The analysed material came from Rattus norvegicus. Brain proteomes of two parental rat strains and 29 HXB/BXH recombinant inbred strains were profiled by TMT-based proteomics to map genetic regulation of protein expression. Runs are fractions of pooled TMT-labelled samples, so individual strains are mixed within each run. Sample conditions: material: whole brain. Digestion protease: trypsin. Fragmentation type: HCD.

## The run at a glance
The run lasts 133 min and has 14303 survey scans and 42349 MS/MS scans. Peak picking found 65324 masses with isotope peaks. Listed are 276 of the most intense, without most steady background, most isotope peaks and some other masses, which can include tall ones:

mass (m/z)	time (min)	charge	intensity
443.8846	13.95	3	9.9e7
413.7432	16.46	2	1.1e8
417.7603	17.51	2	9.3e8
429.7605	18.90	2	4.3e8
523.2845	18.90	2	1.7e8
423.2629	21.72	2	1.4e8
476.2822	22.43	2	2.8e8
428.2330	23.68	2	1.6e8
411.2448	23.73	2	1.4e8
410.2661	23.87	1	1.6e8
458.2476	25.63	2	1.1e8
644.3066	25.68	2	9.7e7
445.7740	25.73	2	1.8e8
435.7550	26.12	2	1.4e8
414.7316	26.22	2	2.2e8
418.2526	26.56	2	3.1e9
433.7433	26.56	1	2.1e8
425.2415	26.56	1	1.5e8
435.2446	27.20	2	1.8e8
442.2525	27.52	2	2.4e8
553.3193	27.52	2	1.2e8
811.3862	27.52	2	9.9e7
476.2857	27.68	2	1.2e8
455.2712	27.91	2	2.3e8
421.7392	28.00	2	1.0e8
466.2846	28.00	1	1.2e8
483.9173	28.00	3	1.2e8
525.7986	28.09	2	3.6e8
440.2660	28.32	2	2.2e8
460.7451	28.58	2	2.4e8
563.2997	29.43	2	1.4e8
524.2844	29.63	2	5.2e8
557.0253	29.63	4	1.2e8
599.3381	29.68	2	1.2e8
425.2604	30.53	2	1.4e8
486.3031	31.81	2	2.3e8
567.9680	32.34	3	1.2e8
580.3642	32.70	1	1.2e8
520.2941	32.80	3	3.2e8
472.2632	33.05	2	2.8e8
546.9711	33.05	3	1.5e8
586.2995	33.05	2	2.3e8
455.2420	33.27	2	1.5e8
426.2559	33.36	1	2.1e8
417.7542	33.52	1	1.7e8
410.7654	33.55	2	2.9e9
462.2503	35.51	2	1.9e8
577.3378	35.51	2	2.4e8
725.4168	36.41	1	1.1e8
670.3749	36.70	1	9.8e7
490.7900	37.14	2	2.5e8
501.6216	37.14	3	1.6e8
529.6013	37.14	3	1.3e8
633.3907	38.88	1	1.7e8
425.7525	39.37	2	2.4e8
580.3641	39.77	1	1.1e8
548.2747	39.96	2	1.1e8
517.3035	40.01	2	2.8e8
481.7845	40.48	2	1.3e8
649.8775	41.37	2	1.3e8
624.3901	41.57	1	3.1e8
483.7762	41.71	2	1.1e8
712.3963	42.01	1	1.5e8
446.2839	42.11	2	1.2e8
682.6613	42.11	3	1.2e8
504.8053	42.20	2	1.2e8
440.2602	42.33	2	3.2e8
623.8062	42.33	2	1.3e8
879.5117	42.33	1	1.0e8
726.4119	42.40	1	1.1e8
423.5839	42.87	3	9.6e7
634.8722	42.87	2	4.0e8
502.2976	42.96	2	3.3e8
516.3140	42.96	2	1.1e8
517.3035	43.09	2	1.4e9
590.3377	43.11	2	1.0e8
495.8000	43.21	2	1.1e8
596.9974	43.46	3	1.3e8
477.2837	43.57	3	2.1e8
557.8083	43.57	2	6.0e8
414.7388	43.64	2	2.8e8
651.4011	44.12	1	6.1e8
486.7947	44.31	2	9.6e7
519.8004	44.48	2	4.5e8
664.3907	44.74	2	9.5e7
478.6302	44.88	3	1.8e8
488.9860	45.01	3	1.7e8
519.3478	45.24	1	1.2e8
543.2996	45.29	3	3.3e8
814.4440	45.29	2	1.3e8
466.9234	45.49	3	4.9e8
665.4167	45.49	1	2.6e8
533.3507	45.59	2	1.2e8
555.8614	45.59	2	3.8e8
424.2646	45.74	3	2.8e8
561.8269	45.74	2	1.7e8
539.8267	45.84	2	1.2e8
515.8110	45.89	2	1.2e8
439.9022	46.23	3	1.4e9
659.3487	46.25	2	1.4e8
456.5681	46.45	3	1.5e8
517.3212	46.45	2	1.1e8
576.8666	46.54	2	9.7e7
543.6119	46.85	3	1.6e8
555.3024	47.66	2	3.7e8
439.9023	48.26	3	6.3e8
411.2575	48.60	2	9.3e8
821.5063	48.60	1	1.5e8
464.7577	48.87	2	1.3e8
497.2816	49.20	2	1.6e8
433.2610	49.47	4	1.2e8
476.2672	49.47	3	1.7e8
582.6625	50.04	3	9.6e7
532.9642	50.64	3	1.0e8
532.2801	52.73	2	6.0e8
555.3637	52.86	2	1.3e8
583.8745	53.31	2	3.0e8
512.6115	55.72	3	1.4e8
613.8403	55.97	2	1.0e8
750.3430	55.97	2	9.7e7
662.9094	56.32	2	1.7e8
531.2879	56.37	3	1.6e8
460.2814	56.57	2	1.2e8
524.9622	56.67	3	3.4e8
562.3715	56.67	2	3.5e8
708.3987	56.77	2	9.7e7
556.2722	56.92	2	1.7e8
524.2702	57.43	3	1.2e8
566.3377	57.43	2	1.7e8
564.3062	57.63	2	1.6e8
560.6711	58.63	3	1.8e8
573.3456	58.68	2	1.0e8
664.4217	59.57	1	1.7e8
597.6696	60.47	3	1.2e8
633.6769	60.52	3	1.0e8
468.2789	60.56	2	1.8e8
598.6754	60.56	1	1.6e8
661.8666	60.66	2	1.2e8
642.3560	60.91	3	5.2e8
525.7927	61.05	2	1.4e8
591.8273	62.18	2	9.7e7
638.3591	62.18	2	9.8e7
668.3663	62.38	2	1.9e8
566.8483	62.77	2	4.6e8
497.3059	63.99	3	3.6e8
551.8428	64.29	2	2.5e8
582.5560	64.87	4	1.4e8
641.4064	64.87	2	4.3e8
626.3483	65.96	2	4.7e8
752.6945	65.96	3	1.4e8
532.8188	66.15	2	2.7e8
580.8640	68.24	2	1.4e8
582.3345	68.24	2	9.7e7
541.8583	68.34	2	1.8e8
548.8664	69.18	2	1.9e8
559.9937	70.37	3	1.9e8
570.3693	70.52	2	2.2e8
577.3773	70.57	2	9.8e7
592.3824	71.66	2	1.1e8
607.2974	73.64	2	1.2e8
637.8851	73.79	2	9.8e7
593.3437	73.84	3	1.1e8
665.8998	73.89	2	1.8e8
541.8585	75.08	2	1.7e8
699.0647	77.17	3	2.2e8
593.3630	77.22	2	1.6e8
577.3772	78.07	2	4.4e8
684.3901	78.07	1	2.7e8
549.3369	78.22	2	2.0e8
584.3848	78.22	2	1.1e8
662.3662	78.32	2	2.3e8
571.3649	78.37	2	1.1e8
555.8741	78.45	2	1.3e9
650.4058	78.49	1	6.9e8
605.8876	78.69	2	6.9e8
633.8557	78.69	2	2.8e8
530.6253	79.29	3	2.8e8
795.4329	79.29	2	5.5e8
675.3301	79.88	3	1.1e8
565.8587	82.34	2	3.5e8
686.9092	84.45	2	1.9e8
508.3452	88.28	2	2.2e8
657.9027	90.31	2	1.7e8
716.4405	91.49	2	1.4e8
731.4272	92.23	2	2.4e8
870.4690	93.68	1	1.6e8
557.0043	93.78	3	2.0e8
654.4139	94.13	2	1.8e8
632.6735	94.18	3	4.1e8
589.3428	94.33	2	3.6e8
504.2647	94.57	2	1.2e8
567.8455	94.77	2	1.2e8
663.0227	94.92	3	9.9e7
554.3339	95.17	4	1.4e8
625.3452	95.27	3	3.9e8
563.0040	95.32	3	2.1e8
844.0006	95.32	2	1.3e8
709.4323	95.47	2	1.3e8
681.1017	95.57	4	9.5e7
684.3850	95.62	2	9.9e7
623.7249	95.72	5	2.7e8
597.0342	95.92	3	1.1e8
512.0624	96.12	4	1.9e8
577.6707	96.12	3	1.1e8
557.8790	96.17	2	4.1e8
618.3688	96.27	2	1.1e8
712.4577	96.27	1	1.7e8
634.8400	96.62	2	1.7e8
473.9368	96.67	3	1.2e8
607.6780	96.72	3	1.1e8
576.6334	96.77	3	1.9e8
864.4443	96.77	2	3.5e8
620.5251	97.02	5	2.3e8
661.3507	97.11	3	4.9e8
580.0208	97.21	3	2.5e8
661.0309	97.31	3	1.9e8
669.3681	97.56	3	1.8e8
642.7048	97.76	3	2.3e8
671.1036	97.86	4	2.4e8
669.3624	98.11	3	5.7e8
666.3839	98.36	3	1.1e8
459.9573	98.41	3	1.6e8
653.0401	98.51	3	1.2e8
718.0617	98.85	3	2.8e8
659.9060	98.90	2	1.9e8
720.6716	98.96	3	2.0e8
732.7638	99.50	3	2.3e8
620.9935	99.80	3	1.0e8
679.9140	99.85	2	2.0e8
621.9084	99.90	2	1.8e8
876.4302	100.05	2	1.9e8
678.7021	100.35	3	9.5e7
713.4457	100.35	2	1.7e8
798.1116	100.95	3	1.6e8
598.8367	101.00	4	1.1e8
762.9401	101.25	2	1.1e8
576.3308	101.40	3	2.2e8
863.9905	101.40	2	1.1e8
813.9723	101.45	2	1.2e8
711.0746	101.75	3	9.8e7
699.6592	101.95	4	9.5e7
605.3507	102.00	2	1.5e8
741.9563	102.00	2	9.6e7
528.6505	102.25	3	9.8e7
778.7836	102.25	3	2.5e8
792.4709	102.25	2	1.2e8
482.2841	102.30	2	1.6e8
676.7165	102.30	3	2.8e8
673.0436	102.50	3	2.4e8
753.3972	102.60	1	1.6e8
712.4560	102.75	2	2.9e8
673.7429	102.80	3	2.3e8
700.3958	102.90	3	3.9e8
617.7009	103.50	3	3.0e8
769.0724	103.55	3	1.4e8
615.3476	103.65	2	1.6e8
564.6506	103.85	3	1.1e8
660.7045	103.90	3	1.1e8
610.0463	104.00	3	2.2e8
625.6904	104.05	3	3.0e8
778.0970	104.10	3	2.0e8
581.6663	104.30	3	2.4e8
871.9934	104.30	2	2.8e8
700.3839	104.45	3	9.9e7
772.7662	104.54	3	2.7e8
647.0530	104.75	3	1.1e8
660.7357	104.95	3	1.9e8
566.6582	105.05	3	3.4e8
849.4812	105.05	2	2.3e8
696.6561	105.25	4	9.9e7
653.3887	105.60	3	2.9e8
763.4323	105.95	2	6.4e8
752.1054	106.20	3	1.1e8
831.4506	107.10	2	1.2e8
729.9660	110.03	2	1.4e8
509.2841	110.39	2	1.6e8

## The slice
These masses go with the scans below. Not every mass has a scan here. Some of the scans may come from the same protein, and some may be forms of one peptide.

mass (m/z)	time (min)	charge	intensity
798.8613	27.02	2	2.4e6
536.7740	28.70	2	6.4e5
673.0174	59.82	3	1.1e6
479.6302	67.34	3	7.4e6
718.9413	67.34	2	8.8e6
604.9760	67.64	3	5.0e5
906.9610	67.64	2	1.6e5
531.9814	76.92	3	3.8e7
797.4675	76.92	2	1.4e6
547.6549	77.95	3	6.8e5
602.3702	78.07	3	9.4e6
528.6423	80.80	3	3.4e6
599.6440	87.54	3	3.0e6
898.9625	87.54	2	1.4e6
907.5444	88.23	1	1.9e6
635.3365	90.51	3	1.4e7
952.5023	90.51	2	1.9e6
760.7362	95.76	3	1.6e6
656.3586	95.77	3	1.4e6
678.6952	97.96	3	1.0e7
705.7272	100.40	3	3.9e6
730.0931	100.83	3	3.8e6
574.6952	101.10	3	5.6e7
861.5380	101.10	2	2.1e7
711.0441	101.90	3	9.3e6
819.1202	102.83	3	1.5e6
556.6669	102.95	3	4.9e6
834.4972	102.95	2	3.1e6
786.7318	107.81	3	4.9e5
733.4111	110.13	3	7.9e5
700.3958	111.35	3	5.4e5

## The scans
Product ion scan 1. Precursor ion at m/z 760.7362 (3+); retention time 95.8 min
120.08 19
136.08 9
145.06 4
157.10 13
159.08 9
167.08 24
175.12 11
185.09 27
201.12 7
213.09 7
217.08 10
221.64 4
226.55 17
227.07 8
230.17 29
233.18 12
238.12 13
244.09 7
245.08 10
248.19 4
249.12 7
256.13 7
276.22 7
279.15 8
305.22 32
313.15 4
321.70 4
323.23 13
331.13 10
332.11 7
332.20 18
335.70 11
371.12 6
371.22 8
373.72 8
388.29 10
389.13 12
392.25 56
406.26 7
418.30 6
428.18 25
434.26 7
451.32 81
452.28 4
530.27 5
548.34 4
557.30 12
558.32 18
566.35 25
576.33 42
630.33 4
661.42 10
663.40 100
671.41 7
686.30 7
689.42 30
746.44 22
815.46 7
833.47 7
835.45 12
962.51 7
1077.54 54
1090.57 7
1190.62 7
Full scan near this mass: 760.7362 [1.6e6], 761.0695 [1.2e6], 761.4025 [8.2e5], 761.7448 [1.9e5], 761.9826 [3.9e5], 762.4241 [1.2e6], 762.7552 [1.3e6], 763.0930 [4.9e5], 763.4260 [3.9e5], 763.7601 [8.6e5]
Candidates:
1. [TMTpro]-SPSLGSEDLPSAGDPDK[TMTpro] (prob. 99%)
Source protein: Human immunodeficiency virus type I enhancer-binding protein 2 homolog (Hivep2, Q00900)
Assignments: 451.32 = y1; 566.35 = y2; 663.40 = y3; 332.20 = y3^2; 835.45 = y5; 1090.57 = y8; 392.25 = b1; 576.33 = b3; 689.42 = b4; 746.44 = b5; 833.47 = b6; 962.51 = b7; 1077.54 = b8; 1190.62 = b9; 558.32 = b3-18; 671.41 = b4-18; 815.46 = b6-18; 548.34 = a3; 661.42 = a4; 145.06 = int(GS); 157.10 = int(PS-28); 159.08 = int(SA); 167.08 = int(PS-18); 185.09 = int(PS); 201.12 = int(SL); 213.09 = int(DP); 217.08 = int(SE); 227.07 = int(ED-18); 238.12 = int(PSA-18); 244.09 = int(AGD); 245.08 = int(ED); 256.13 = int(PSA); 313.15 = int(PSAG); 331.13 = int(SAGD); 332.11 = int(SED); 389.13 = int(GSED); 428.18 = int(PSAGD); 305.22 = cleaved tag

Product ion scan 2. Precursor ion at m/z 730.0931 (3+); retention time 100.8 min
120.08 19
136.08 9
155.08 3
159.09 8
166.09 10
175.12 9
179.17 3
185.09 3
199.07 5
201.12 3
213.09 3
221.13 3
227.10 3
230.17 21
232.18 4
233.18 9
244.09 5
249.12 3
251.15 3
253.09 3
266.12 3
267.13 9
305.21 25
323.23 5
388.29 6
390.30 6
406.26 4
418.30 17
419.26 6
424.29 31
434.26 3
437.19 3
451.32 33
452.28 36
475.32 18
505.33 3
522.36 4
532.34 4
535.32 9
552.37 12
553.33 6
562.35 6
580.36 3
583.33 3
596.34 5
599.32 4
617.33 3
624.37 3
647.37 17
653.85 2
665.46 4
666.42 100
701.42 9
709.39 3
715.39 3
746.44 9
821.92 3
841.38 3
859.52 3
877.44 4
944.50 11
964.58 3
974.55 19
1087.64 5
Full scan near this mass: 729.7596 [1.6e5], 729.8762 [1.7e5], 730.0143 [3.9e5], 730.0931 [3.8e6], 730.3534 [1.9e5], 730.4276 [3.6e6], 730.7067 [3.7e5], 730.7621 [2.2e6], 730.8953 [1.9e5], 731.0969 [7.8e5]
Candidates:
1. [TMTpro]-NLDVLDLHGNQITK[TMTpro] (prob. 99%)
Source protein: Leucine-rich repeat-containing protein 49 (Lrrc49, F7FG58)
Assignments: 451.32 = y1; 552.37 = y2; 665.46 = y3; 964.58 = y6; 419.26 = b1; 532.34 = b2; 647.37 = b3; 746.44 = b4; 859.52 = b5; 974.55 = b6; 1087.64 = b7; 305.21 = cleaved tag

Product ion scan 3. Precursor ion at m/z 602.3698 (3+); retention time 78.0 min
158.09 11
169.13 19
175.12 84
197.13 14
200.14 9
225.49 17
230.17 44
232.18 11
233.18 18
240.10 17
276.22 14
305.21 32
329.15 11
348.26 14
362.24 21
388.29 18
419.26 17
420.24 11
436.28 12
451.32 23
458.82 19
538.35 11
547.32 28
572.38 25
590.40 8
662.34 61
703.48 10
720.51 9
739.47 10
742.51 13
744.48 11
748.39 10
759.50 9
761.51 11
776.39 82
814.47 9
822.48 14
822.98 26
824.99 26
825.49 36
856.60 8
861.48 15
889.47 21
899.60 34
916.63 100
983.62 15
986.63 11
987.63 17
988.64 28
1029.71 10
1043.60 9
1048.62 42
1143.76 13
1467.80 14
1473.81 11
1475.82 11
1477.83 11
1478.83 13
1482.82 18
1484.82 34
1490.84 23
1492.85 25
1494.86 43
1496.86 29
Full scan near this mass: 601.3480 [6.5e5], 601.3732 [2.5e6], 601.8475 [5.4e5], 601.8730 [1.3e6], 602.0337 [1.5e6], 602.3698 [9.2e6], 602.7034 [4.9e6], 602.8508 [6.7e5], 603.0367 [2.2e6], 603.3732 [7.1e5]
Candidates:
1. [TMTpro]-GGQDNIPVLK[TMTpro]R (prob. 99%)
Source protein: Sodium/potassium-transporting ATPase subunit alpha-3 (Atp1a3, P06687)
Assignments: 175.12 = y1; 720.51 = y3; 916.63 = y5; 458.82 = y5^2; 1029.71 = y6; 1143.76 = y7; 572.38 = y7^2; 362.24 = b1; 419.26 = b2; 547.32 = b3; 662.34 = b4; 776.39 = b5; 889.47 = b6; 158.09 = y1-17; 590.40 = y2-17; 703.48 = y3-17; 899.60 = y5-17; 748.39 = a5; 861.48 = a6; 742.51 = int(PVLK[TMTpro]); 305.21 = cleaved tag

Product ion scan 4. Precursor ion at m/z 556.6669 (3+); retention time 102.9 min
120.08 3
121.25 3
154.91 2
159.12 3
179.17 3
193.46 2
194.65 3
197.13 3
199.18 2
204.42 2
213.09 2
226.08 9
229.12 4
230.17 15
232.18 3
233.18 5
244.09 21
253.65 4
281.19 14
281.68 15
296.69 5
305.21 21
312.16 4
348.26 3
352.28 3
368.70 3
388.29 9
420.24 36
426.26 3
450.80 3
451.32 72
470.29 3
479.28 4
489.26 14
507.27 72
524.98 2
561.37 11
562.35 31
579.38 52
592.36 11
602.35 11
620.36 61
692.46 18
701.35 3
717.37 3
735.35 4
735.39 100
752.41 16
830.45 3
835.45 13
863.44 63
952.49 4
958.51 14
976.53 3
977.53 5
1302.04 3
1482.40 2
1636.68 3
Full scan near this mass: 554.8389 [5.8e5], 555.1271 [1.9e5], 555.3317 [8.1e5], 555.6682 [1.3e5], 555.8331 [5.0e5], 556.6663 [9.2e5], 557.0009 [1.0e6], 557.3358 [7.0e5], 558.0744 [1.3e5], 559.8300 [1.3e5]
Candidates:
1. [TMTpro]-DSLDQLLQK[TMTpro] (prob. 99%)
Source protein: Zinc finger ZZ-type and EF-hand domain containing 1 (Zzef1, D3ZG78)
Assignments: 451.32 = y1; 579.38 = y2; 692.46 = y3; 420.24 = b1; 507.27 = b2; 620.36 = b3; 735.39 = b4; 863.44 = b5; 976.53 = b6; 561.37 = y2-18; 562.35 = y2-17; 281.68 = y2-17^2; 489.26 = b2-18; 602.35 = b3-18; 717.37 = b4-18; 479.28 = a2; 592.36 = a3; 835.45 = a5; 229.12 = int(LD); 244.09 = int(DQ); 305.21 = cleaved tag

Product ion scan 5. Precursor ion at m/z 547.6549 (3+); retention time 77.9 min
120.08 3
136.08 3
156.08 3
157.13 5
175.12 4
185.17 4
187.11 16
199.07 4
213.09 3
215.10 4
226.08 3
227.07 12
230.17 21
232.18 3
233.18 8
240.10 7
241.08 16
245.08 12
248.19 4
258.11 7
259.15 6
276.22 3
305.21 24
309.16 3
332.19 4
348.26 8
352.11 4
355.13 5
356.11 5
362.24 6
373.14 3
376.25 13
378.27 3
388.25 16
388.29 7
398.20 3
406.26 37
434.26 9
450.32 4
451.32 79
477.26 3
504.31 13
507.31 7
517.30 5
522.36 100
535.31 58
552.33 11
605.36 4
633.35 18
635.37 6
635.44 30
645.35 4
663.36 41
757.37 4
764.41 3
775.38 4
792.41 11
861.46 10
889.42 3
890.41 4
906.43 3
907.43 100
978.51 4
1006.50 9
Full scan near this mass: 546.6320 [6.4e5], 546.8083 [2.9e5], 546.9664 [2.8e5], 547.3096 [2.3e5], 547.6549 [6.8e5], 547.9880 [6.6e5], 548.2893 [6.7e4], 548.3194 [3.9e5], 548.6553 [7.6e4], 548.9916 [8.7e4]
Candidates:
1. [TMTpro]-TEQEDVLAK[TMTpro] (prob. 90%)
Source protein: Phosphodiesterase (Pde4d, A0A8I6ABM9)
Assignments: 451.32 = y1; 522.36 = y2; 635.44 = y3; 406.26 = b1; 535.31 = b2; 663.36 = b3; 792.41 = b4; 907.43 = b5; 1006.50 = b6; 517.30 = b2-18; 645.35 = b3-18; 775.38 = b4-17; 889.42 = b5-18; 890.41 = b5-17; 378.27 = a1; 507.31 = a2; 635.37 = a3; 764.41 = a4; 978.51 = a6; 187.11 = int(DV-28); 215.10 = int(DV); 227.07 = int(ED-18); 240.10 = int(EQ-18); 245.08 = int(ED); 258.11 = int(EQ); 355.13 = int(QED-18); 373.14 = int(QED); 305.21 = cleaved tag

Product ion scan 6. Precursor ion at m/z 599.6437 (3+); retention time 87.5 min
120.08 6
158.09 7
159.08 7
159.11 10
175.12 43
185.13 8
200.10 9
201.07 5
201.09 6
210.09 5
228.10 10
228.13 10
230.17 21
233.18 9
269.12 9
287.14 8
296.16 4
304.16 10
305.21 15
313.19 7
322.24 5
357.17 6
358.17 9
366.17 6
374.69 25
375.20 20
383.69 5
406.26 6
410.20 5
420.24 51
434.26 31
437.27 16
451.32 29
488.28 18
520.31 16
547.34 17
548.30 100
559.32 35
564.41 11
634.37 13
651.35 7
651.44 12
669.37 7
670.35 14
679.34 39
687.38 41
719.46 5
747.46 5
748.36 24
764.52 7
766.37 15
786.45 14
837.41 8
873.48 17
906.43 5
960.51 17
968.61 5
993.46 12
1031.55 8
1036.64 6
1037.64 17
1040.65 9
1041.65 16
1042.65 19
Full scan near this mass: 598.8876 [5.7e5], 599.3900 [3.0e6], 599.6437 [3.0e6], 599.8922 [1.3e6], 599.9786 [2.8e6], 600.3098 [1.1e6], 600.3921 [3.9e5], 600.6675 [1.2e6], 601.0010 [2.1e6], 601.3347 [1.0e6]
Candidates:
1. [TMTpro]-DQMSASSVQALAER (prob. 99%)
Source protein: Syntaxin-6 (Stx6, Q63635)
Assignments: 175.12 = y1; 304.16 = y2; 375.20 = y3; 488.28 = y4; 559.32 = y5; 687.38 = y6; 786.45 = y7; 873.48 = y8; 960.51 = y9; 1031.55 = y10; 420.24 = b1; 548.30 = b2; 679.34 = b3; 766.37 = b4; 837.41 = b5; 158.09 = y1-17; 287.14 = y2-17; 358.17 = y3-17; 669.37 = y6-18; 670.35 = y6-17; 748.36 = b4-18; 906.43 = b6-18; 993.46 = b7-18; 520.31 = a2; 651.35 = a3; 159.08 = int(SA); 185.13 = int(AL); 200.10 = int(QA); 201.09 = int(AE); 228.13 = int(VQ); 313.19 = int(QAL); 305.21 = cleaved tag

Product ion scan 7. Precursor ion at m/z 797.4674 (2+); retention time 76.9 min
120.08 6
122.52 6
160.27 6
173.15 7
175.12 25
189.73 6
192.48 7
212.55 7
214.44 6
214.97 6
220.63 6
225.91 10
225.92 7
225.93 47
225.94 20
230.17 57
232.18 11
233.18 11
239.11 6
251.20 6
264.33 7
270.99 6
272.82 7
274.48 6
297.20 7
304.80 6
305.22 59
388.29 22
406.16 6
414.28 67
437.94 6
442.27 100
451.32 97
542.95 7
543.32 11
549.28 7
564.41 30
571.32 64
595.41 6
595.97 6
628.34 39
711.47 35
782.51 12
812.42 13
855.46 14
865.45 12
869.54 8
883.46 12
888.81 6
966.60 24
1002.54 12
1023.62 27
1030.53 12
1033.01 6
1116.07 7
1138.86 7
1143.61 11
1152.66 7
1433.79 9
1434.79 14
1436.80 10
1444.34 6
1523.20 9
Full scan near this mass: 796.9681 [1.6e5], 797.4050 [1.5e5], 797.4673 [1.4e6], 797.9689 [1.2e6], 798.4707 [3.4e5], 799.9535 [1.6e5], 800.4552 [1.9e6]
Candidates:
1. [TMTpro]-HEGPSAFLK[TMTpro] (prob. 99%)
Source protein: Mitochondrial glutamate carrier 1 (Slc25a22, A0A0G2K5L2)
Assignments: 451.32 = y1; 564.41 = y2; 711.47 = y3; 782.51 = y4; 869.54 = y5; 966.60 = y6; 1023.62 = y7; 1152.66 = y8; 442.27 = b1; 571.32 = b2; 628.34 = b3; 812.42 = b5; 883.46 = b6; 1030.53 = b7; 1143.61 = b8; 865.45 = b6-18; 414.28 = a1; 543.32 = a2; 855.46 = a6; 1002.54 = a7; 120.08 = imm F; 305.22 = cleaved tag

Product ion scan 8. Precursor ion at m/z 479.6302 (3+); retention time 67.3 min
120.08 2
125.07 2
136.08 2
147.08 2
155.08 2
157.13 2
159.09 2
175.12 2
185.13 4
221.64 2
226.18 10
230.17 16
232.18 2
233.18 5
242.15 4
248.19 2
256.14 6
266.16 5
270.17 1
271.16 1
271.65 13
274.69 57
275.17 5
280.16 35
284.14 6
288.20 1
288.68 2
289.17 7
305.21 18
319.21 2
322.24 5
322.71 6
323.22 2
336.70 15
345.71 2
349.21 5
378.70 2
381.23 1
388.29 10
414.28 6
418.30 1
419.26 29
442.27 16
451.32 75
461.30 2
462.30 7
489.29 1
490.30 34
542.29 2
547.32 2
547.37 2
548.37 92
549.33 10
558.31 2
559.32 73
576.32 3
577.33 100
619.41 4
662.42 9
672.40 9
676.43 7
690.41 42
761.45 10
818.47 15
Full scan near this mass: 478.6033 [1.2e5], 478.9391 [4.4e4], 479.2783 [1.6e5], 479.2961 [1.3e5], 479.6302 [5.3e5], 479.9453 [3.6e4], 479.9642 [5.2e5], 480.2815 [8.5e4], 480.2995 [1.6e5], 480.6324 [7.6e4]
Candidates:
1. [TMTpro]-NASLAGAPK[TMTpro] (prob. 99%)
Source protein: [Pyruvate dehydrogenase (acetyl-transferring)] kinase isozyme 2, mitochondrial (Pdk2, Q64536)
Assignments: 451.32 = y1; 548.37 = y2; 274.69 = y2^2; 619.41 = y3; 676.43 = y4; 419.26 = b1; 490.30 = b2; 577.33 = b3; 690.41 = b4; 761.45 = b5; 818.47 = b6; 559.32 = b3-18; 672.40 = b4-18; 462.30 = a2; 549.33 = a3; 662.42 = a4; 157.13 = int(LA-28); 185.13 = int(LA); 242.15 = int(LAG); 305.21 = cleaved tag

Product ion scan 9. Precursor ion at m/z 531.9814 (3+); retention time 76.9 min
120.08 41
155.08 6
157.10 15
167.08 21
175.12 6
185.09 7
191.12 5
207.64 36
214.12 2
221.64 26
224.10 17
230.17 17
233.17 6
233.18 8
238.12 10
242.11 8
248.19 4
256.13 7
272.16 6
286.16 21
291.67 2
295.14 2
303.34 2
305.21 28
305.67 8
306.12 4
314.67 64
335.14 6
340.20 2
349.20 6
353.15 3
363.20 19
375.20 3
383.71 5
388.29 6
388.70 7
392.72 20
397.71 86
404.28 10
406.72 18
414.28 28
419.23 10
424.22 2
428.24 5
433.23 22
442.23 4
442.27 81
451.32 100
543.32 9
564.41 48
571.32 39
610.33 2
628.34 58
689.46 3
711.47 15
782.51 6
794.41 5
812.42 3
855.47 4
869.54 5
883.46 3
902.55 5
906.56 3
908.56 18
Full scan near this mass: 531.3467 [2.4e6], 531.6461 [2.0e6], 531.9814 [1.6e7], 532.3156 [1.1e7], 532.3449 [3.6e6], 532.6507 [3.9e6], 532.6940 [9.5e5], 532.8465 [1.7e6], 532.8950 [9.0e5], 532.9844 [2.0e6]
The same neutral mass as scan 7, at another charge and at about the same time. The peaks in common include scan 7's b3, b5, b6, y1, y2, y3, y4 and y5.
Candidates:
1. [TMTpro]-HEGPSAFLK[TMTpro] (prob. 99%)
Source protein: Mitochondrial glutamate carrier 1 (Slc25a22, A0A0G2K5L2)
Assignments: 451.32 = y1; 564.41 = y2; 711.47 = y3; 782.51 = y4; 869.54 = y5; 442.27 = b1; 221.64 = b1^2; 571.32 = b2; 286.16 = b2^2; 628.34 = b3; 314.67 = b3^2; 363.20 = b4^2; 812.42 = b5; 406.72 = b5^2; 883.46 = b6; 442.23 = b6^2; 610.33 = b3-18; 305.67 = b3-18^2; 794.41 = b5-18; 397.71 = b5-18^2; 433.23 = b6-18^2; 414.28 = a1; 543.32 = a2; 855.47 = a6; 155.08 = int(GP); 157.10 = int(PS-28); 167.08 = int(PS-18); 185.09 = int(PS); 224.10 = int(GPS-18); 238.12 = int(PSA-18); 242.11 = int(GPS); 256.13 = int(PSA); 419.23 = int(SAFL); 120.08 = imm F; 305.21 = cleaved tag

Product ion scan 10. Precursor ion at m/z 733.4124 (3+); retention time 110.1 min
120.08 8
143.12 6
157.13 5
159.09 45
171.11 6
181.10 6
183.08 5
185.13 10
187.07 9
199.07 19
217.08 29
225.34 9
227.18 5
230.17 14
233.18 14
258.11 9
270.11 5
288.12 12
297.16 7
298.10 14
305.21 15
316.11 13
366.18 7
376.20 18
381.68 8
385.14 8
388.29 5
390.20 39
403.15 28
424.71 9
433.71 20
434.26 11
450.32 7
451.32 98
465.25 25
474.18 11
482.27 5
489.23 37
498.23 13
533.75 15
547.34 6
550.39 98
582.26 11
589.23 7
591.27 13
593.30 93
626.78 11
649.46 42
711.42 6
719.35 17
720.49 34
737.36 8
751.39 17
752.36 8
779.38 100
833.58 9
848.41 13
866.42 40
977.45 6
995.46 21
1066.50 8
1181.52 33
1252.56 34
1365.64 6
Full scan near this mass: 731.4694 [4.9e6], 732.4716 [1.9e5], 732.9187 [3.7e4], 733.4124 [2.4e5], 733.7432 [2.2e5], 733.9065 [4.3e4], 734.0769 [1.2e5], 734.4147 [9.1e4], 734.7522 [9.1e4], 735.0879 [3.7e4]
Candidates:
1. [TMTpro]-C[Carbamidomethyl]QWSEADALLAVVK[TMTpro] (prob. 99%)
Source protein: Scaffold attachment factor B (Safb, A6KQX0)
Assignments: 451.32 = y1; 550.39 = y2; 649.46 = y3; 720.49 = y4; 833.58 = y5; 465.25 = b1; 593.30 = b2; 779.38 = b3; 866.42 = b4; 995.46 = b5; 1066.50 = b6; 1181.52 = b7; 1252.56 = b8; 1365.64 = b9; 848.41 = b4-18; 977.45 = b5-18; 751.39 = a3; 143.12 = int(AV-28); 157.13 = int(AL-28); 171.11 = int(AV); 185.13 = int(AL); 187.07 = int(AD); 199.07 = int(SE-18); 217.08 = int(SE); 227.18 = int(LL); 258.11 = int(ADA); 270.11 = int(SEA-18); 288.12 = int(SEA); 298.10 = int(EAD-18); 316.11 = int(EAD); 403.15 = int(SEAD); 159.09 = imm W; 305.21 = cleaved tag

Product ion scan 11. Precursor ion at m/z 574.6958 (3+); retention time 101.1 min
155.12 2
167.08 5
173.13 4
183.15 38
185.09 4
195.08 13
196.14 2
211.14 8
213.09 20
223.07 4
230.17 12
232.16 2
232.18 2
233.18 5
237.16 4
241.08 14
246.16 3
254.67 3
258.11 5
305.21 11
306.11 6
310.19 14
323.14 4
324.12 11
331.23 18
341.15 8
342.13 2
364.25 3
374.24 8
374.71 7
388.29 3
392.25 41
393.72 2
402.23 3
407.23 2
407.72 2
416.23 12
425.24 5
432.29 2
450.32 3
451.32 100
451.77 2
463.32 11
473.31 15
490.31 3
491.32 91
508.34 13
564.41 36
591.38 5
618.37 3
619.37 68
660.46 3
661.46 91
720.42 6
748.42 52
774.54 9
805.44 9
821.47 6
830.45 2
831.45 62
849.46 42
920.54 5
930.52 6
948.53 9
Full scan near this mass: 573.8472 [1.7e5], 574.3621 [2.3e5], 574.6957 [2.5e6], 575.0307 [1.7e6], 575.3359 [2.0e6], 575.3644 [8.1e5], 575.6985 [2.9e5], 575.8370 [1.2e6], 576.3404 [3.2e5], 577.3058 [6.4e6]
Candidates:
1. [TMTpro]-SVQETVLPIK[TMTpro] (prob. 99%)
Source protein: Methyl-CpG-binding protein 2 (Mecp2, Q00566)
Assignments: 451.32 = y1; 564.41 = y2; 661.46 = y3; 331.23 = y3^2; 774.54 = y4; 392.25 = b1; 491.32 = b2; 619.37 = b3; 748.42 = b4; 849.46 = b5; 948.53 = b6; 473.31 = b2-18; 831.45 = b5-18; 930.52 = b6-18; 364.25 = a1; 463.32 = a2; 591.38 = a3; 720.42 = a4; 821.47 = a5; 920.54 = a6; 183.15 = int(LP-28); 211.14 = int(LP); 258.11 = int(QE); 305.21 = cleaved tag

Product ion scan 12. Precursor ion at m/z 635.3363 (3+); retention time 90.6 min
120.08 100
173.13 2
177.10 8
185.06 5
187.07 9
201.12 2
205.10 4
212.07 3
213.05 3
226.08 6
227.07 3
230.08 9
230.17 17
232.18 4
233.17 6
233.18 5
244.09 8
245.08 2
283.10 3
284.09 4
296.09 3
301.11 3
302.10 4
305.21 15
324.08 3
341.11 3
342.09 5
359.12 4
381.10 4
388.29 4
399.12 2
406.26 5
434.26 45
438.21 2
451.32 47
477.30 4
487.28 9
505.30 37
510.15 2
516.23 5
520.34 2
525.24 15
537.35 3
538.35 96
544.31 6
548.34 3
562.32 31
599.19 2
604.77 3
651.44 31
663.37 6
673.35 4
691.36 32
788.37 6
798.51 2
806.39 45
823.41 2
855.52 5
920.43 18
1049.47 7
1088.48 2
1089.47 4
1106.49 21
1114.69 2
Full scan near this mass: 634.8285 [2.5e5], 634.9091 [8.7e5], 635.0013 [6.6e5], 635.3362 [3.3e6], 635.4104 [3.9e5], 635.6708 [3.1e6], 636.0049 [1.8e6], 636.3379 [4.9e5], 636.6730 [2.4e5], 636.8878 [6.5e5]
Candidates:
1. [TMTpro]-EAGEDNEGFLSK[TMTpro] (prob. 99%)
Source protein: DnaJ homolog subfamily A member 3, mitochondrial (Dnaja3, A6K4R9)
Assignments: 451.32 = y1; 538.35 = y2; 651.44 = y3; 798.51 = y4; 855.52 = y5; 434.26 = b1; 505.30 = b2; 562.32 = b3; 691.36 = b4; 806.39 = b5; 920.43 = b6; 1049.47 = b7; 1106.49 = b8; 520.34 = y2-18; 487.28 = b2-18; 544.31 = b3-18; 673.35 = b4-18; 788.37 = b5-18; 1088.48 = b8-18; 1089.47 = b8-17; 406.26 = a1; 477.30 = a2; 663.37 = a4; 173.13 = int(LS-28); 177.10 = int(GF-28); 187.07 = int(GE); 201.12 = int(LS); 205.10 = int(GF); 226.08 = int(NE-18); 227.07 = int(ED-18); 230.08 = int(DN); 244.09 = int(NE); 245.08 = int(ED); 283.10 = int(NEG-18); 284.09 = int(GED-18); 301.11 = int(NEG); 302.10 = int(GED); 341.11 = int(EDN-18); 359.12 = int(EDN); 120.08 = imm F; 305.21 = cleaved tag

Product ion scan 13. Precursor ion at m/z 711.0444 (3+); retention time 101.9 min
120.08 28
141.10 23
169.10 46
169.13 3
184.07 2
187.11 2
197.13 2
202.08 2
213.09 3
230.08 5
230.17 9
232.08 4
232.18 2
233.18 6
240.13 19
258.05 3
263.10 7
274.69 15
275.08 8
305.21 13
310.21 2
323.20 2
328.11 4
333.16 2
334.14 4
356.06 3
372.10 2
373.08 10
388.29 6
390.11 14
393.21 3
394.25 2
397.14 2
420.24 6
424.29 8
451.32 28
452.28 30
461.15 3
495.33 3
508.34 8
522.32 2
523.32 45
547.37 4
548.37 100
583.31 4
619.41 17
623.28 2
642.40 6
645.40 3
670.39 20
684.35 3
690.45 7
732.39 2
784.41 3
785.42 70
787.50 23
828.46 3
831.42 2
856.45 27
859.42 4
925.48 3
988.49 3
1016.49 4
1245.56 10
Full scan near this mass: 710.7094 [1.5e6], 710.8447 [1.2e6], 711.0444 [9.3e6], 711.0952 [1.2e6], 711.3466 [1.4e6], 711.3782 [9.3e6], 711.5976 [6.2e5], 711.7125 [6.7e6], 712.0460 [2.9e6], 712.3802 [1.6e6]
Candidates:
1. [TMTpro]-FAFDAC[Carbamidomethyl]NDVPAAPK[TMTpro] (prob. 99%)
Source protein: Scaffold attachment factor B (Safb, A6KQX0)
Assignments: 451.32 = y1; 548.37 = y2; 274.69 = y2^2; 619.41 = y3; 310.21 = y3^2; 690.45 = y4; 787.50 = y5; 394.25 = y5^2; 452.28 = b1; 523.32 = b2; 670.39 = b3; 785.42 = b4; 856.45 = b5; 1016.49 = b6; 1245.56 = b8; 831.42 = y13-18^2; 424.29 = a1; 495.33 = a2; 642.40 = a3; 828.46 = a5; 988.49 = a6; 141.10 = int(PA-28); 169.10 = int(PA); 169.13 = int(VP-28); 197.13 = int(VP); 202.08 = int(ND-28); 230.08 = int(ND); 232.08 = int(AC[Carbamidomethyl]); 240.13 = int(PAA); 263.10 = int(FD); 275.08 = int(C[Carbamidomethyl]N); 334.14 = int(AFD); 390.11 = int(C[Carbamidomethyl]ND); 461.15 = int(DAC[Carbamidomethyl]N); 120.08 = imm F; 305.21 = cleaved tag

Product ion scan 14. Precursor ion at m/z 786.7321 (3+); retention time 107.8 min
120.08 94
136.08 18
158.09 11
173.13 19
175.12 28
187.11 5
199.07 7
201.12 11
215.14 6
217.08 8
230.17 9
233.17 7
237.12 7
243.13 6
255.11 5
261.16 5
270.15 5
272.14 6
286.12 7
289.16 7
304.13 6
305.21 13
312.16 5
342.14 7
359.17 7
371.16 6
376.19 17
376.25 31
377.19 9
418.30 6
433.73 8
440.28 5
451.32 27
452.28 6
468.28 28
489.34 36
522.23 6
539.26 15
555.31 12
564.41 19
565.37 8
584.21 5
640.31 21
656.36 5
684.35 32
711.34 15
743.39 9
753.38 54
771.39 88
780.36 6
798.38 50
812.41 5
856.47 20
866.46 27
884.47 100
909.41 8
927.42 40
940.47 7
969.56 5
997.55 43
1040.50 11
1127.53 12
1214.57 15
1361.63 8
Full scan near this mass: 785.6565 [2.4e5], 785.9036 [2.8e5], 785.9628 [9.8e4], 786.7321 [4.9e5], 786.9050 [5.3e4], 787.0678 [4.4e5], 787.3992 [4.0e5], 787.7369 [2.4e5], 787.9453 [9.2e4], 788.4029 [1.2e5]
Candidates:
1. [TMTpro]-YSESLLFSSLESATYSNR (prob. 99%)
Source protein: Mitochondrial import receptor subunit TOM34 (Tomm34, Q3KRD5)
Assignments: 175.12 = y1; 289.16 = y2; 376.19 = y3; 539.26 = y4; 640.31 = y5; 711.34 = y6; 798.38 = y7; 927.42 = y8; 1040.50 = y9; 1127.53 = y10; 1214.57 = y11; 1361.63 = y12; 468.28 = b1; 555.31 = b2; 684.35 = b3; 771.39 = b4; 884.47 = b5; 997.55 = b6; 158.09 = y1-17; 272.14 = y2-17; 359.17 = y3-17; 522.23 = y4-17; 780.36 = y7-18; 909.41 = y8-18; 753.38 = b4-18; 866.46 = b5-18; 440.28 = a1; 656.36 = a3; 743.39 = a4; 856.47 = a5; 969.56 = a6; 173.13 = int(SL-28); 199.07 = int(SE-18); 201.12 = int(SL); 215.14 = int(LE-28); 217.08 = int(SE); 233.17 = int(LF-28); 243.13 = int(LE); 261.16 = int(LF); 120.08 = imm F; 136.08 = imm Y; 305.21 = cleaved tag

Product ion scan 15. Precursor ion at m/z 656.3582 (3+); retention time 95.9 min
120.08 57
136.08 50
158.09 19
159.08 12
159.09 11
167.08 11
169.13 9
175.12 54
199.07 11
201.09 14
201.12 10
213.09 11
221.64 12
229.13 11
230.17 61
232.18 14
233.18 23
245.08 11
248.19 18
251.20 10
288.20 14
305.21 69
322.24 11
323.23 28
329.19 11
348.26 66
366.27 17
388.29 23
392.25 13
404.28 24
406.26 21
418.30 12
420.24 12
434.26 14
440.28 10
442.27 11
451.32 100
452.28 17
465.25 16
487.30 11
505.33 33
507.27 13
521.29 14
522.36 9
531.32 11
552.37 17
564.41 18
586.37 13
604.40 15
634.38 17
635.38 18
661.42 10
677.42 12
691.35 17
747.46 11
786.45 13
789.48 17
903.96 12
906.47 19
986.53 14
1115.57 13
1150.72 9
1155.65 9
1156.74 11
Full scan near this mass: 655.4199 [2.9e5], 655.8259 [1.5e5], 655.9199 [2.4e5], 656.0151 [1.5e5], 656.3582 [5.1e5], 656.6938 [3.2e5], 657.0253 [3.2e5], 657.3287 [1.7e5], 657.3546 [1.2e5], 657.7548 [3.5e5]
Candidates:
1. [TMTpro]-YLRDEAEAEVLGAAR (prob. 90%)
Source protein: Polyprenol dehydrogenase (Dhrsx, A0A8J8YGQ6)
Assignments: 175.12 = y1; 487.30 = y5; 586.37 = y6; 786.45 = y8; 986.53 = y10; 1115.57 = y11; 691.35 = b9^2; 158.09 = y1-17; 229.13 = y2-17; 440.28 = a1; 136.08 = imm Y; 305.21 = cleaved tag

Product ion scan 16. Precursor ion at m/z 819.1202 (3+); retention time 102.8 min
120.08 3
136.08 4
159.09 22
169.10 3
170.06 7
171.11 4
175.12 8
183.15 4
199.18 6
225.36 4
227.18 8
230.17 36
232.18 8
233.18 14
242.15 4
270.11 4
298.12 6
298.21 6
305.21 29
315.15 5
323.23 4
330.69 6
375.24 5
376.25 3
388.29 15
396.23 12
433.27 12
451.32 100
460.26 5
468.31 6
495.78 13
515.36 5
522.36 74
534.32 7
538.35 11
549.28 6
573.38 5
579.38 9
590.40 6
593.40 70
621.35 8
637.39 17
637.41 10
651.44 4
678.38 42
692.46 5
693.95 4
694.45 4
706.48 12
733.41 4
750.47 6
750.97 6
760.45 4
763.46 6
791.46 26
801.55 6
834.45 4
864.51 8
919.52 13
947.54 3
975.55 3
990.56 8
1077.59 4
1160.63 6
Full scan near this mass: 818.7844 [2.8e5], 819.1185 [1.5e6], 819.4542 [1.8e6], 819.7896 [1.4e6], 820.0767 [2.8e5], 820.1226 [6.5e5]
Candidates:
1. [TMTpro]-QTSGLQASTVWQNLDAK[TMTpro] (prob. 99%)
Source protein: Roundabout guidance receptor 2 (Robo2, A0ABK0LCL0)
Assignments: 451.32 = y1; 522.36 = y2; 637.39 = y3; 750.47 = y4; 864.51 = y5; 733.41 = y10^2; 433.27 = b1; 534.32 = b2; 621.35 = b3; 678.38 = b4; 791.46 = b5; 919.52 = b6; 990.56 = b7; 1077.59 = b8; 975.55 = y6-17; 1160.63 = b9-18; 763.46 = a5; 171.11 = int(GL); 242.15 = int(LQ); 315.15 = int(WQ); 159.09 = imm W; 305.21 = cleaved tag

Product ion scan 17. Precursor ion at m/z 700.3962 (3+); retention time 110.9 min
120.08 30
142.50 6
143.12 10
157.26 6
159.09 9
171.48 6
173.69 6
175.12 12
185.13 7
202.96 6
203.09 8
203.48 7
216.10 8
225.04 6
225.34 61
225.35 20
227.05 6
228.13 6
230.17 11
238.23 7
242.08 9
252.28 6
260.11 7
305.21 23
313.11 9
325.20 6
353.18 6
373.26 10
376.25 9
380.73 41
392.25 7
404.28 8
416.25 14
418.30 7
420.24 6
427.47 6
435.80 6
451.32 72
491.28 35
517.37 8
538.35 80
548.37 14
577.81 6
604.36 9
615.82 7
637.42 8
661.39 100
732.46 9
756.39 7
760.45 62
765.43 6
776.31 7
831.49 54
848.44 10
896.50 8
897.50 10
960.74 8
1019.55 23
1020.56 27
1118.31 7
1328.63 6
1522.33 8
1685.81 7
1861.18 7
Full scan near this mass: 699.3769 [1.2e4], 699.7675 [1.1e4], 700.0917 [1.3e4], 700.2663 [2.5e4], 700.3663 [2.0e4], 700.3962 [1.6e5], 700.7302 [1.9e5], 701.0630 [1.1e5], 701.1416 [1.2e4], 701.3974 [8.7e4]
Candidates:
1. [TMTpro]-ADIGVAMGIAGSDVSK[TMTpro] (prob. 99%)
Source protein: Sodium/potassium-transporting ATPase subunit alpha-3 (Atp1a3, P06687)
Assignments: 451.32 = y1; 538.35 = y2; 637.42 = y3; 420.24 = y5^2; 896.50 = y6; 376.25 = b1; 491.28 = b2; 604.36 = b3; 661.39 = b4; 760.45 = b5; 831.49 = b6; 1019.55 = b8; 732.46 = a5; 185.13 = int(IA); 203.09 = int(AM); 216.10 = int(AGS); 228.13 = int(GVA); 260.11 = int(AMG); 305.21 = cleaved tag; 1020.56 = b8 13C

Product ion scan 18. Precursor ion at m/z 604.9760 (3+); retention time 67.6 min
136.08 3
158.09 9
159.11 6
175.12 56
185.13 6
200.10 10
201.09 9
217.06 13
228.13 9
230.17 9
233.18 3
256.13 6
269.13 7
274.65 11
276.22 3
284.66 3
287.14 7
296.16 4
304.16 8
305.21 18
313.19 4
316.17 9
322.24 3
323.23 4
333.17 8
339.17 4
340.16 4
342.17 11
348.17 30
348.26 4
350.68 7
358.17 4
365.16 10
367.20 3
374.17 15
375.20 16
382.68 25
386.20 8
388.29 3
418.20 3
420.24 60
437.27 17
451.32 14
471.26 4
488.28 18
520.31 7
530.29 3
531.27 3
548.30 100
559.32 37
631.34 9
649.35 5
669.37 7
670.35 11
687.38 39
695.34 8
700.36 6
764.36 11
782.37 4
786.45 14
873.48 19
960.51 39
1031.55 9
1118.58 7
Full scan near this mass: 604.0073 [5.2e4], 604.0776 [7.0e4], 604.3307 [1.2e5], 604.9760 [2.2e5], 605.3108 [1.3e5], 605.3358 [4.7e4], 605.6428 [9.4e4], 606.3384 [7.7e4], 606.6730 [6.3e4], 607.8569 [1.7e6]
Compared with scan 6, the neutral mass is about 16.00 Da heavier. The peaks in common include scan 6's y3, y4, y5, y6, y7, y8, y9 and y10. Shifted by that mass: that scan's b3 to 695.34, b4 to 782.37.
Candidates:
1. [TMTpro]-DQM[Oxidation]SASSVQALAER (prob. 99%)
Source protein: Syntaxin-6 (Stx6, Q63635)
Assignments: 175.12 = y1; 304.16 = y2; 375.20 = y3; 488.28 = y4; 559.32 = y5; 687.38 = y6; 786.45 = y7; 873.48 = y8; 960.51 = y9; 1031.55 = y10; 1118.58 = y11; 420.24 = b1; 548.30 = b2; 695.34 = b3; 782.37 = b4; 158.09 = y1-17; 287.14 = y2-17; 358.17 = y3-17; 471.26 = y4-17; 669.37 = y6-18; 670.35 = y6-17; 530.29 = b2-18; 531.27 = b2-17; 631.34 = b3-64; 764.36 = b4-18; 520.31 = a2; 185.13 = int(AL); 200.10 = int(QA); 201.09 = int(AE); 228.13 = int(VQ); 313.19 = int(QAL); 386.20 = int(SVQA); 305.21 = cleaved tag

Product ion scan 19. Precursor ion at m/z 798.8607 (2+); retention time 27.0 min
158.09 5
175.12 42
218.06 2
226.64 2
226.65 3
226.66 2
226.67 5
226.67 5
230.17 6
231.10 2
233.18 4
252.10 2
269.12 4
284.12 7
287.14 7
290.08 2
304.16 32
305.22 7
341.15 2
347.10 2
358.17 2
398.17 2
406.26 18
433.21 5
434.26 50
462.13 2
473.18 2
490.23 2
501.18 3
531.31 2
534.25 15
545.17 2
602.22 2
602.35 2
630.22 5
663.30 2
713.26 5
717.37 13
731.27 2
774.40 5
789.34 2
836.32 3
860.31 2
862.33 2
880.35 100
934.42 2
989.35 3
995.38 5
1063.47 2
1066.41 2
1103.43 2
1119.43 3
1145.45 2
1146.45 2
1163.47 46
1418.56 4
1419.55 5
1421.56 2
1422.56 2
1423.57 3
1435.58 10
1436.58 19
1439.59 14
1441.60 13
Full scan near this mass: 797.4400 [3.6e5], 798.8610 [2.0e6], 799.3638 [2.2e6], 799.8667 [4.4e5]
Candidates:
1. [TMTpro]-EPADGC[Carbamidomethyl]ETEER (prob. 99%)
Source protein: KIAA0930 homolog (Kiaa0930, A0ABK0L637)
Assignments: 175.12 = y1; 304.16 = y2; 433.21 = y3; 534.25 = y4; 663.30 = y5; 880.35 = y7; 995.38 = y8; 1066.41 = y9; 1163.47 = y10; 434.26 = b1; 531.31 = b2; 602.35 = b3; 717.37 = b4; 774.40 = b5; 934.42 = b6; 1063.47 = b7; 158.09 = y1-17; 287.14 = y2-17; 862.33 = y7-18; 1145.45 = y10-18; 1146.45 = y10-17; 406.26 = a1; 218.06 = int(GC[Carbamidomethyl]); 231.10 = int(ET); 284.12 = int(PAD); 290.08 = int(C[Carbamidomethyl]E); 341.15 = int(PADG); 347.10 = int(GC[Carbamidomethyl]E); 462.13 = int(DGC[Carbamidomethyl]E); 501.18 = int(PADGC[Carbamidomethyl]); 630.22 = int(PADGC[Carbamidomethyl]E); 305.22 = cleaved tag

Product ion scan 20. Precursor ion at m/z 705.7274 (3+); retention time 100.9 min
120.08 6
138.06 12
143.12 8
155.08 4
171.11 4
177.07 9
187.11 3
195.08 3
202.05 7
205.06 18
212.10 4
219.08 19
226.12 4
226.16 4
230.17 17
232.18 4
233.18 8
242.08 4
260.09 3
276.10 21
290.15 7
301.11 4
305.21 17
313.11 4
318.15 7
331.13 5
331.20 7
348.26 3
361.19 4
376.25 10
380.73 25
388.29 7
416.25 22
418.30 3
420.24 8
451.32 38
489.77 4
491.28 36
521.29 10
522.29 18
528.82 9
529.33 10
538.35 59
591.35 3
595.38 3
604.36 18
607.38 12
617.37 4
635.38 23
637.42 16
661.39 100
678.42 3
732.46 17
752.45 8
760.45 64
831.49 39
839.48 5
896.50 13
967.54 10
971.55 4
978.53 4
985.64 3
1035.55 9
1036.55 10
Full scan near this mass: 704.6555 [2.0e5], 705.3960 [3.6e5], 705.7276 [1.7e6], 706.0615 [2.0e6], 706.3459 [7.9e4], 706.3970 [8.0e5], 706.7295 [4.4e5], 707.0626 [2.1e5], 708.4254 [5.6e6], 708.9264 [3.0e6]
Compared with scan 17, the neutral mass is about 15.99 Da heavier. Recurring here: that scan's b4, b5, b6, y1, y2, y3, y5^2 and y6. Shifted by that mass: scan 17's b8 to 1035.55.
Candidates:
1. [TMTpro]-ADIGVAM[Oxidation]GIAGSDVSK[TMTpro] (prob. 99%)
Source protein: Sodium/potassium-transporting ATPase subunit alpha-3 (Atp1a3, P06687)
Assignments: 451.32 = y1; 538.35 = y2; 637.42 = y3; 752.45 = y4; 839.48 = y5; 420.24 = y5^2; 896.50 = y6; 967.54 = y7; 376.25 = b1; 491.28 = b2; 604.36 = b3; 661.39 = b4; 760.45 = b5; 831.49 = b6; 978.53 = b7; 1035.55 = b8; 971.55 = b8-64; 348.26 = a1; 732.46 = a5; 143.12 = int(IG-28); 171.11 = int(IG); 177.07 = int(M[Oxidation]G-28); 187.11 = int(VS); 205.06 = int(M[Oxidation]G); 219.08 = int(AM[Oxidation]); 242.08 = int(GSD-18); 260.09 = int(GSD); 276.10 = int(AM[Oxidation]G); 318.15 = int(VAM[Oxidation]); 331.13 = int(AGSD); 305.21 = cleaved tag; 1036.55 = b8 13C

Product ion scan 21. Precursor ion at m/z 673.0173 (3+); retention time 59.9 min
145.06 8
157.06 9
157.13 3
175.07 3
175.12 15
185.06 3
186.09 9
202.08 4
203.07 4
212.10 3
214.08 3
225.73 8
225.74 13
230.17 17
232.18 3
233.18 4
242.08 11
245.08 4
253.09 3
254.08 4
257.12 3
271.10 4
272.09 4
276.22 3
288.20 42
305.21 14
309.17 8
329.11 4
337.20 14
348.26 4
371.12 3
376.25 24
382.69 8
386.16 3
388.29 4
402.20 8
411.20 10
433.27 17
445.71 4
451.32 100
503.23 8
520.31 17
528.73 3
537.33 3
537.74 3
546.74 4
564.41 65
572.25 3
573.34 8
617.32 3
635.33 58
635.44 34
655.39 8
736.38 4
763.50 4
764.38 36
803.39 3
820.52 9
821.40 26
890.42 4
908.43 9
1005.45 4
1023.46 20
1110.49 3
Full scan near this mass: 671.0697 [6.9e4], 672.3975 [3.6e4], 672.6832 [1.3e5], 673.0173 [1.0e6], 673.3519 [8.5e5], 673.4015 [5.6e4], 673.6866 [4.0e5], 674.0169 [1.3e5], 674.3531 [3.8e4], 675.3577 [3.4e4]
Candidates:
1. [TMTpro]-AGSDEGSDSSGGAALK[TMTpro] (prob. 99%)
Source protein: Phosphodiesterase (Pde4d, A0A8I6ABM9)
Assignments: 451.32 = y1; 564.41 = y2; 635.44 = y3; 763.50 = y5; 820.52 = y6; 376.25 = b1; 433.27 = b2; 520.31 = b3; 635.33 = b4; 764.38 = b5; 821.40 = b6; 908.43 = b7; 1023.46 = b8; 1110.49 = b9; 617.32 = b4-18; 803.39 = b6-18; 890.42 = b7-18; 1005.45 = b8-18; 348.26 = a1; 736.38 = a5; 145.06 = int(GS); 157.06 = int(SS-18); 175.07 = int(SS); 185.06 = int(SD-18); 186.09 = int(GGA); 202.08 = int(SGG); 203.07 = int(SD); 245.08 = int(DE); 257.12 = int(GGAA); 305.21 = cleaved tag

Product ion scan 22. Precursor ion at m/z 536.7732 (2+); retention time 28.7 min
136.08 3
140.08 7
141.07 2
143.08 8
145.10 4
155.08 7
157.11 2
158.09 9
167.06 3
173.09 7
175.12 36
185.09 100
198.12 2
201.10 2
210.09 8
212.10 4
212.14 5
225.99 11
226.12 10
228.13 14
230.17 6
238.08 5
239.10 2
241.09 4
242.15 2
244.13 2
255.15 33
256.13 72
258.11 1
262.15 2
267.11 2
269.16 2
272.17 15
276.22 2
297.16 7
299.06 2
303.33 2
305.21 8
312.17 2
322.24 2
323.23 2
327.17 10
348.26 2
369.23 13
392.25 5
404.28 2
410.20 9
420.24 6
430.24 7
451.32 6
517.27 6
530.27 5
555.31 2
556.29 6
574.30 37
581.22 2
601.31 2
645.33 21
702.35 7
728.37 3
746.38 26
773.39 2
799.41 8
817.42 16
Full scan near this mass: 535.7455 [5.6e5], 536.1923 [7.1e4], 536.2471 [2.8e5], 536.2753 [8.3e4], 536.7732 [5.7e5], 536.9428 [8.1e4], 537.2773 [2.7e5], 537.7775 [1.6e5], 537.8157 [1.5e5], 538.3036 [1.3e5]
Candidates:
1. [Acetyl]-AAAATAGSGTPR (prob. 99%)
Source protein: DNA polymerase epsilon 4, accessory subunit (Pole4, A0ABK0L8D4)
Assignments: 175.12 = y1; 272.17 = y2; 430.24 = y4; 517.27 = y5; 574.30 = y6; 645.33 = y7; 746.38 = y8; 817.42 = y9; 185.09 = b2; 256.13 = b3; 327.17 = b4; 157.11 = y1-18; 158.09 = y1-17; 255.15 = y2-17; 556.29 = y6-18; 728.37 = y8-18; 799.41 = y9-18; 410.20 = b5-18; 228.13 = a3; 143.08 = int(AA); 145.10 = int(AT-28); 155.08 = int(AT-18); 173.09 = int(AT); 226.12 = int(AAT-18); 244.13 = int(AAT)

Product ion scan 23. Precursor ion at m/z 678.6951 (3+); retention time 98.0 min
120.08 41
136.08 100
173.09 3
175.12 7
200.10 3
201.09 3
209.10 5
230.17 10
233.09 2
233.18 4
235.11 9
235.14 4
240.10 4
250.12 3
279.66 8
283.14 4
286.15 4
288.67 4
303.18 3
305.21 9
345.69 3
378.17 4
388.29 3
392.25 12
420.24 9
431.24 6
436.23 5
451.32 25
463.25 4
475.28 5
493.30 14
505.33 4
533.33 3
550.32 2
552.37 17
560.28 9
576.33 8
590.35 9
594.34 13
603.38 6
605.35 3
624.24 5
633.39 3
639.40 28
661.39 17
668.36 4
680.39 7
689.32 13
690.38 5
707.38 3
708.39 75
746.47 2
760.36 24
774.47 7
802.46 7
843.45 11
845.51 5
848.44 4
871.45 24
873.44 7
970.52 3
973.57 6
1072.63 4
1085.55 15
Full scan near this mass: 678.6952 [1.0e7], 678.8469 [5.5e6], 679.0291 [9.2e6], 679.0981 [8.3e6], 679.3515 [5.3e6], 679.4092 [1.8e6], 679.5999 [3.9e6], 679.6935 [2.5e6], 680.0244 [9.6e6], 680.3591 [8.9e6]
Candidates:
1. [TMTpro]-STTNYVDFYSTK[TMTpro] (prob. 99%)
Source protein: Plakophilin 4 (Pkp4, F1M2K6)
Assignments: 451.32 = y1; 552.37 = y2; 639.40 = y3; 802.46 = y4; 392.25 = b1; 493.30 = b2; 594.34 = b3; 708.39 = b4; 871.45 = b5; 970.52 = b6; 1085.55 = b7; 475.28 = b2-18; 576.33 = b3-18; 690.38 = b4-18; 680.39 = a4; 843.45 = a5; 378.17 = int(YVD); 120.08 = imm F; 136.08 = imm Y; 305.21 = cleaved tag

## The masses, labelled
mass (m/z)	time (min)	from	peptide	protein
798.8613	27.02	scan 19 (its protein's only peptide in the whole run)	[TMTpro]-EPADGC[Carbamidomethyl]ETEER	KIAA0930 homolog (A0ABK0L637) (rests on one peptide)
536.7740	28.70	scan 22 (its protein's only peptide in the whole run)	[Acetyl]-AAAATAGSGTPR	Pole4 (rests on one peptide)
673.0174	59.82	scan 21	[TMTpro]-AGSDEGSDSSGGAALK[TMTpro]	Pde4d
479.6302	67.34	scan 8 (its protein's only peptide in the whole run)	[TMTpro]-NASLAGAPK[TMTpro]	Pdk2 (rests on one peptide)
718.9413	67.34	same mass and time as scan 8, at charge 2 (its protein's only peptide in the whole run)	[TMTpro]-NASLAGAPK[TMTpro]	Pdk2 (rests on one peptide)
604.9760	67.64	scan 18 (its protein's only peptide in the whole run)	[TMTpro]-DQM[Oxidation]SASSVQALAER	Stx6 (rests on one peptide)
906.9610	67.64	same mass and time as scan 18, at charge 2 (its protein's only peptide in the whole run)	[TMTpro]-DQM[Oxidation]SASSVQALAER	Stx6 (rests on one peptide)
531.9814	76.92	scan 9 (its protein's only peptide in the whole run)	[TMTpro]-HEGPSAFLK[TMTpro]	Slc25a22 (rests on one peptide)
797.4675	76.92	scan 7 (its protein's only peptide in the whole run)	[TMTpro]-HEGPSAFLK[TMTpro]	Slc25a22 (rests on one peptide)
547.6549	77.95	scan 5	[TMTpro]-TEQEDVLAK[TMTpro]	Pde4d
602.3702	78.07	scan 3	[TMTpro]-GGQDNIPVLK[TMTpro]R	Atp1a3
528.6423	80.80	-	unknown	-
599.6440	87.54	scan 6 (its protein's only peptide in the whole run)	[TMTpro]-DQMSASSVQALAER	Stx6 (rests on one peptide)
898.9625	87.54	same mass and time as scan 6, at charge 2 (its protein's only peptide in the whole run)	[TMTpro]-DQMSASSVQALAER	Stx6 (rests on one peptide)
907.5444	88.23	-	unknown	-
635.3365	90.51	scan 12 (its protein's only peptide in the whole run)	[TMTpro]-EAGEDNEGFLSK[TMTpro]	Dnaja3 (rests on one peptide)
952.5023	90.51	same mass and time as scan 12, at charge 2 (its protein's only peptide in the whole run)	[TMTpro]-EAGEDNEGFLSK[TMTpro]	Dnaja3 (rests on one peptide)
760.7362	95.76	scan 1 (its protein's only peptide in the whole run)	[TMTpro]-SPSLGSEDLPSAGDPDK[TMTpro]	Hivep2 (rests on one peptide)
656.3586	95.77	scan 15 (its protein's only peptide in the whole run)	[TMTpro]-YLRDEAEAEVLGAAR	Dhrsx (rests on one peptide)
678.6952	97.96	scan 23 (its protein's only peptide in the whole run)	[TMTpro]-STTNYVDFYSTK[TMTpro]	Pkp4 (rests on one peptide)
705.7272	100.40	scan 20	[TMTpro]-ADIGVAM[Oxidation]GIAGSDVSK[TMTpro]	Atp1a3
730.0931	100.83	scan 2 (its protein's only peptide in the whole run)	[TMTpro]-NLDVLDLHGNQITK[TMTpro]	Lrrc49 (rests on one peptide)
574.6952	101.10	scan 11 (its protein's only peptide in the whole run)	[TMTpro]-SVQETVLPIK[TMTpro]	Mecp2 (rests on one peptide)
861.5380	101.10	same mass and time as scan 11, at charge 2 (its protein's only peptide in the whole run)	[TMTpro]-SVQETVLPIK[TMTpro]	Mecp2 (rests on one peptide)
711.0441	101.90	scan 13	[TMTpro]-FAFDAC[Carbamidomethyl]NDVPAAPK[TMTpro]	Safb
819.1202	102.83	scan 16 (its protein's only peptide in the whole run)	[TMTpro]-QTSGLQASTVWQNLDAK[TMTpro]	Robo2 (rests on one peptide)
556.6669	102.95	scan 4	[TMTpro]-DSLDQLLQK[TMTpro]	Zzef1
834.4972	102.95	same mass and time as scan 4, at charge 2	[TMTpro]-DSLDQLLQK[TMTpro]	Zzef1
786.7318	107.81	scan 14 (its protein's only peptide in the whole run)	[TMTpro]-YSESLLFSSLESATYSNR	Tomm34 (rests on one peptide)
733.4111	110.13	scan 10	[TMTpro]-C[Carbamidomethyl]QWSEADALLAVVK[TMTpro]	Safb
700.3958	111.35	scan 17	[TMTpro]-ADIGVAMGIAGSDVSK[TMTpro]	Atp1a3

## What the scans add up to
- Scans 3, 17 and 20: 2 peptides of Sodium/potassium-transporting ATPase subunit alpha-3 (Atp1a3, P06687). These scans cover residues 425-435 and 718-733 of its 1013 residues.
- Scans 5 and 21: 2 peptides of Phosphodiesterase (Pde4d, A0A8I6ABM9). These scans cover residues 12-27 and 383-391 of its 803 residues.
- Scans 10 and 13: 2 peptides of Scaffold attachment factor B (Safb, A6KQX0). These scans cover residues 304-317 and 380-393 of its 940 residues.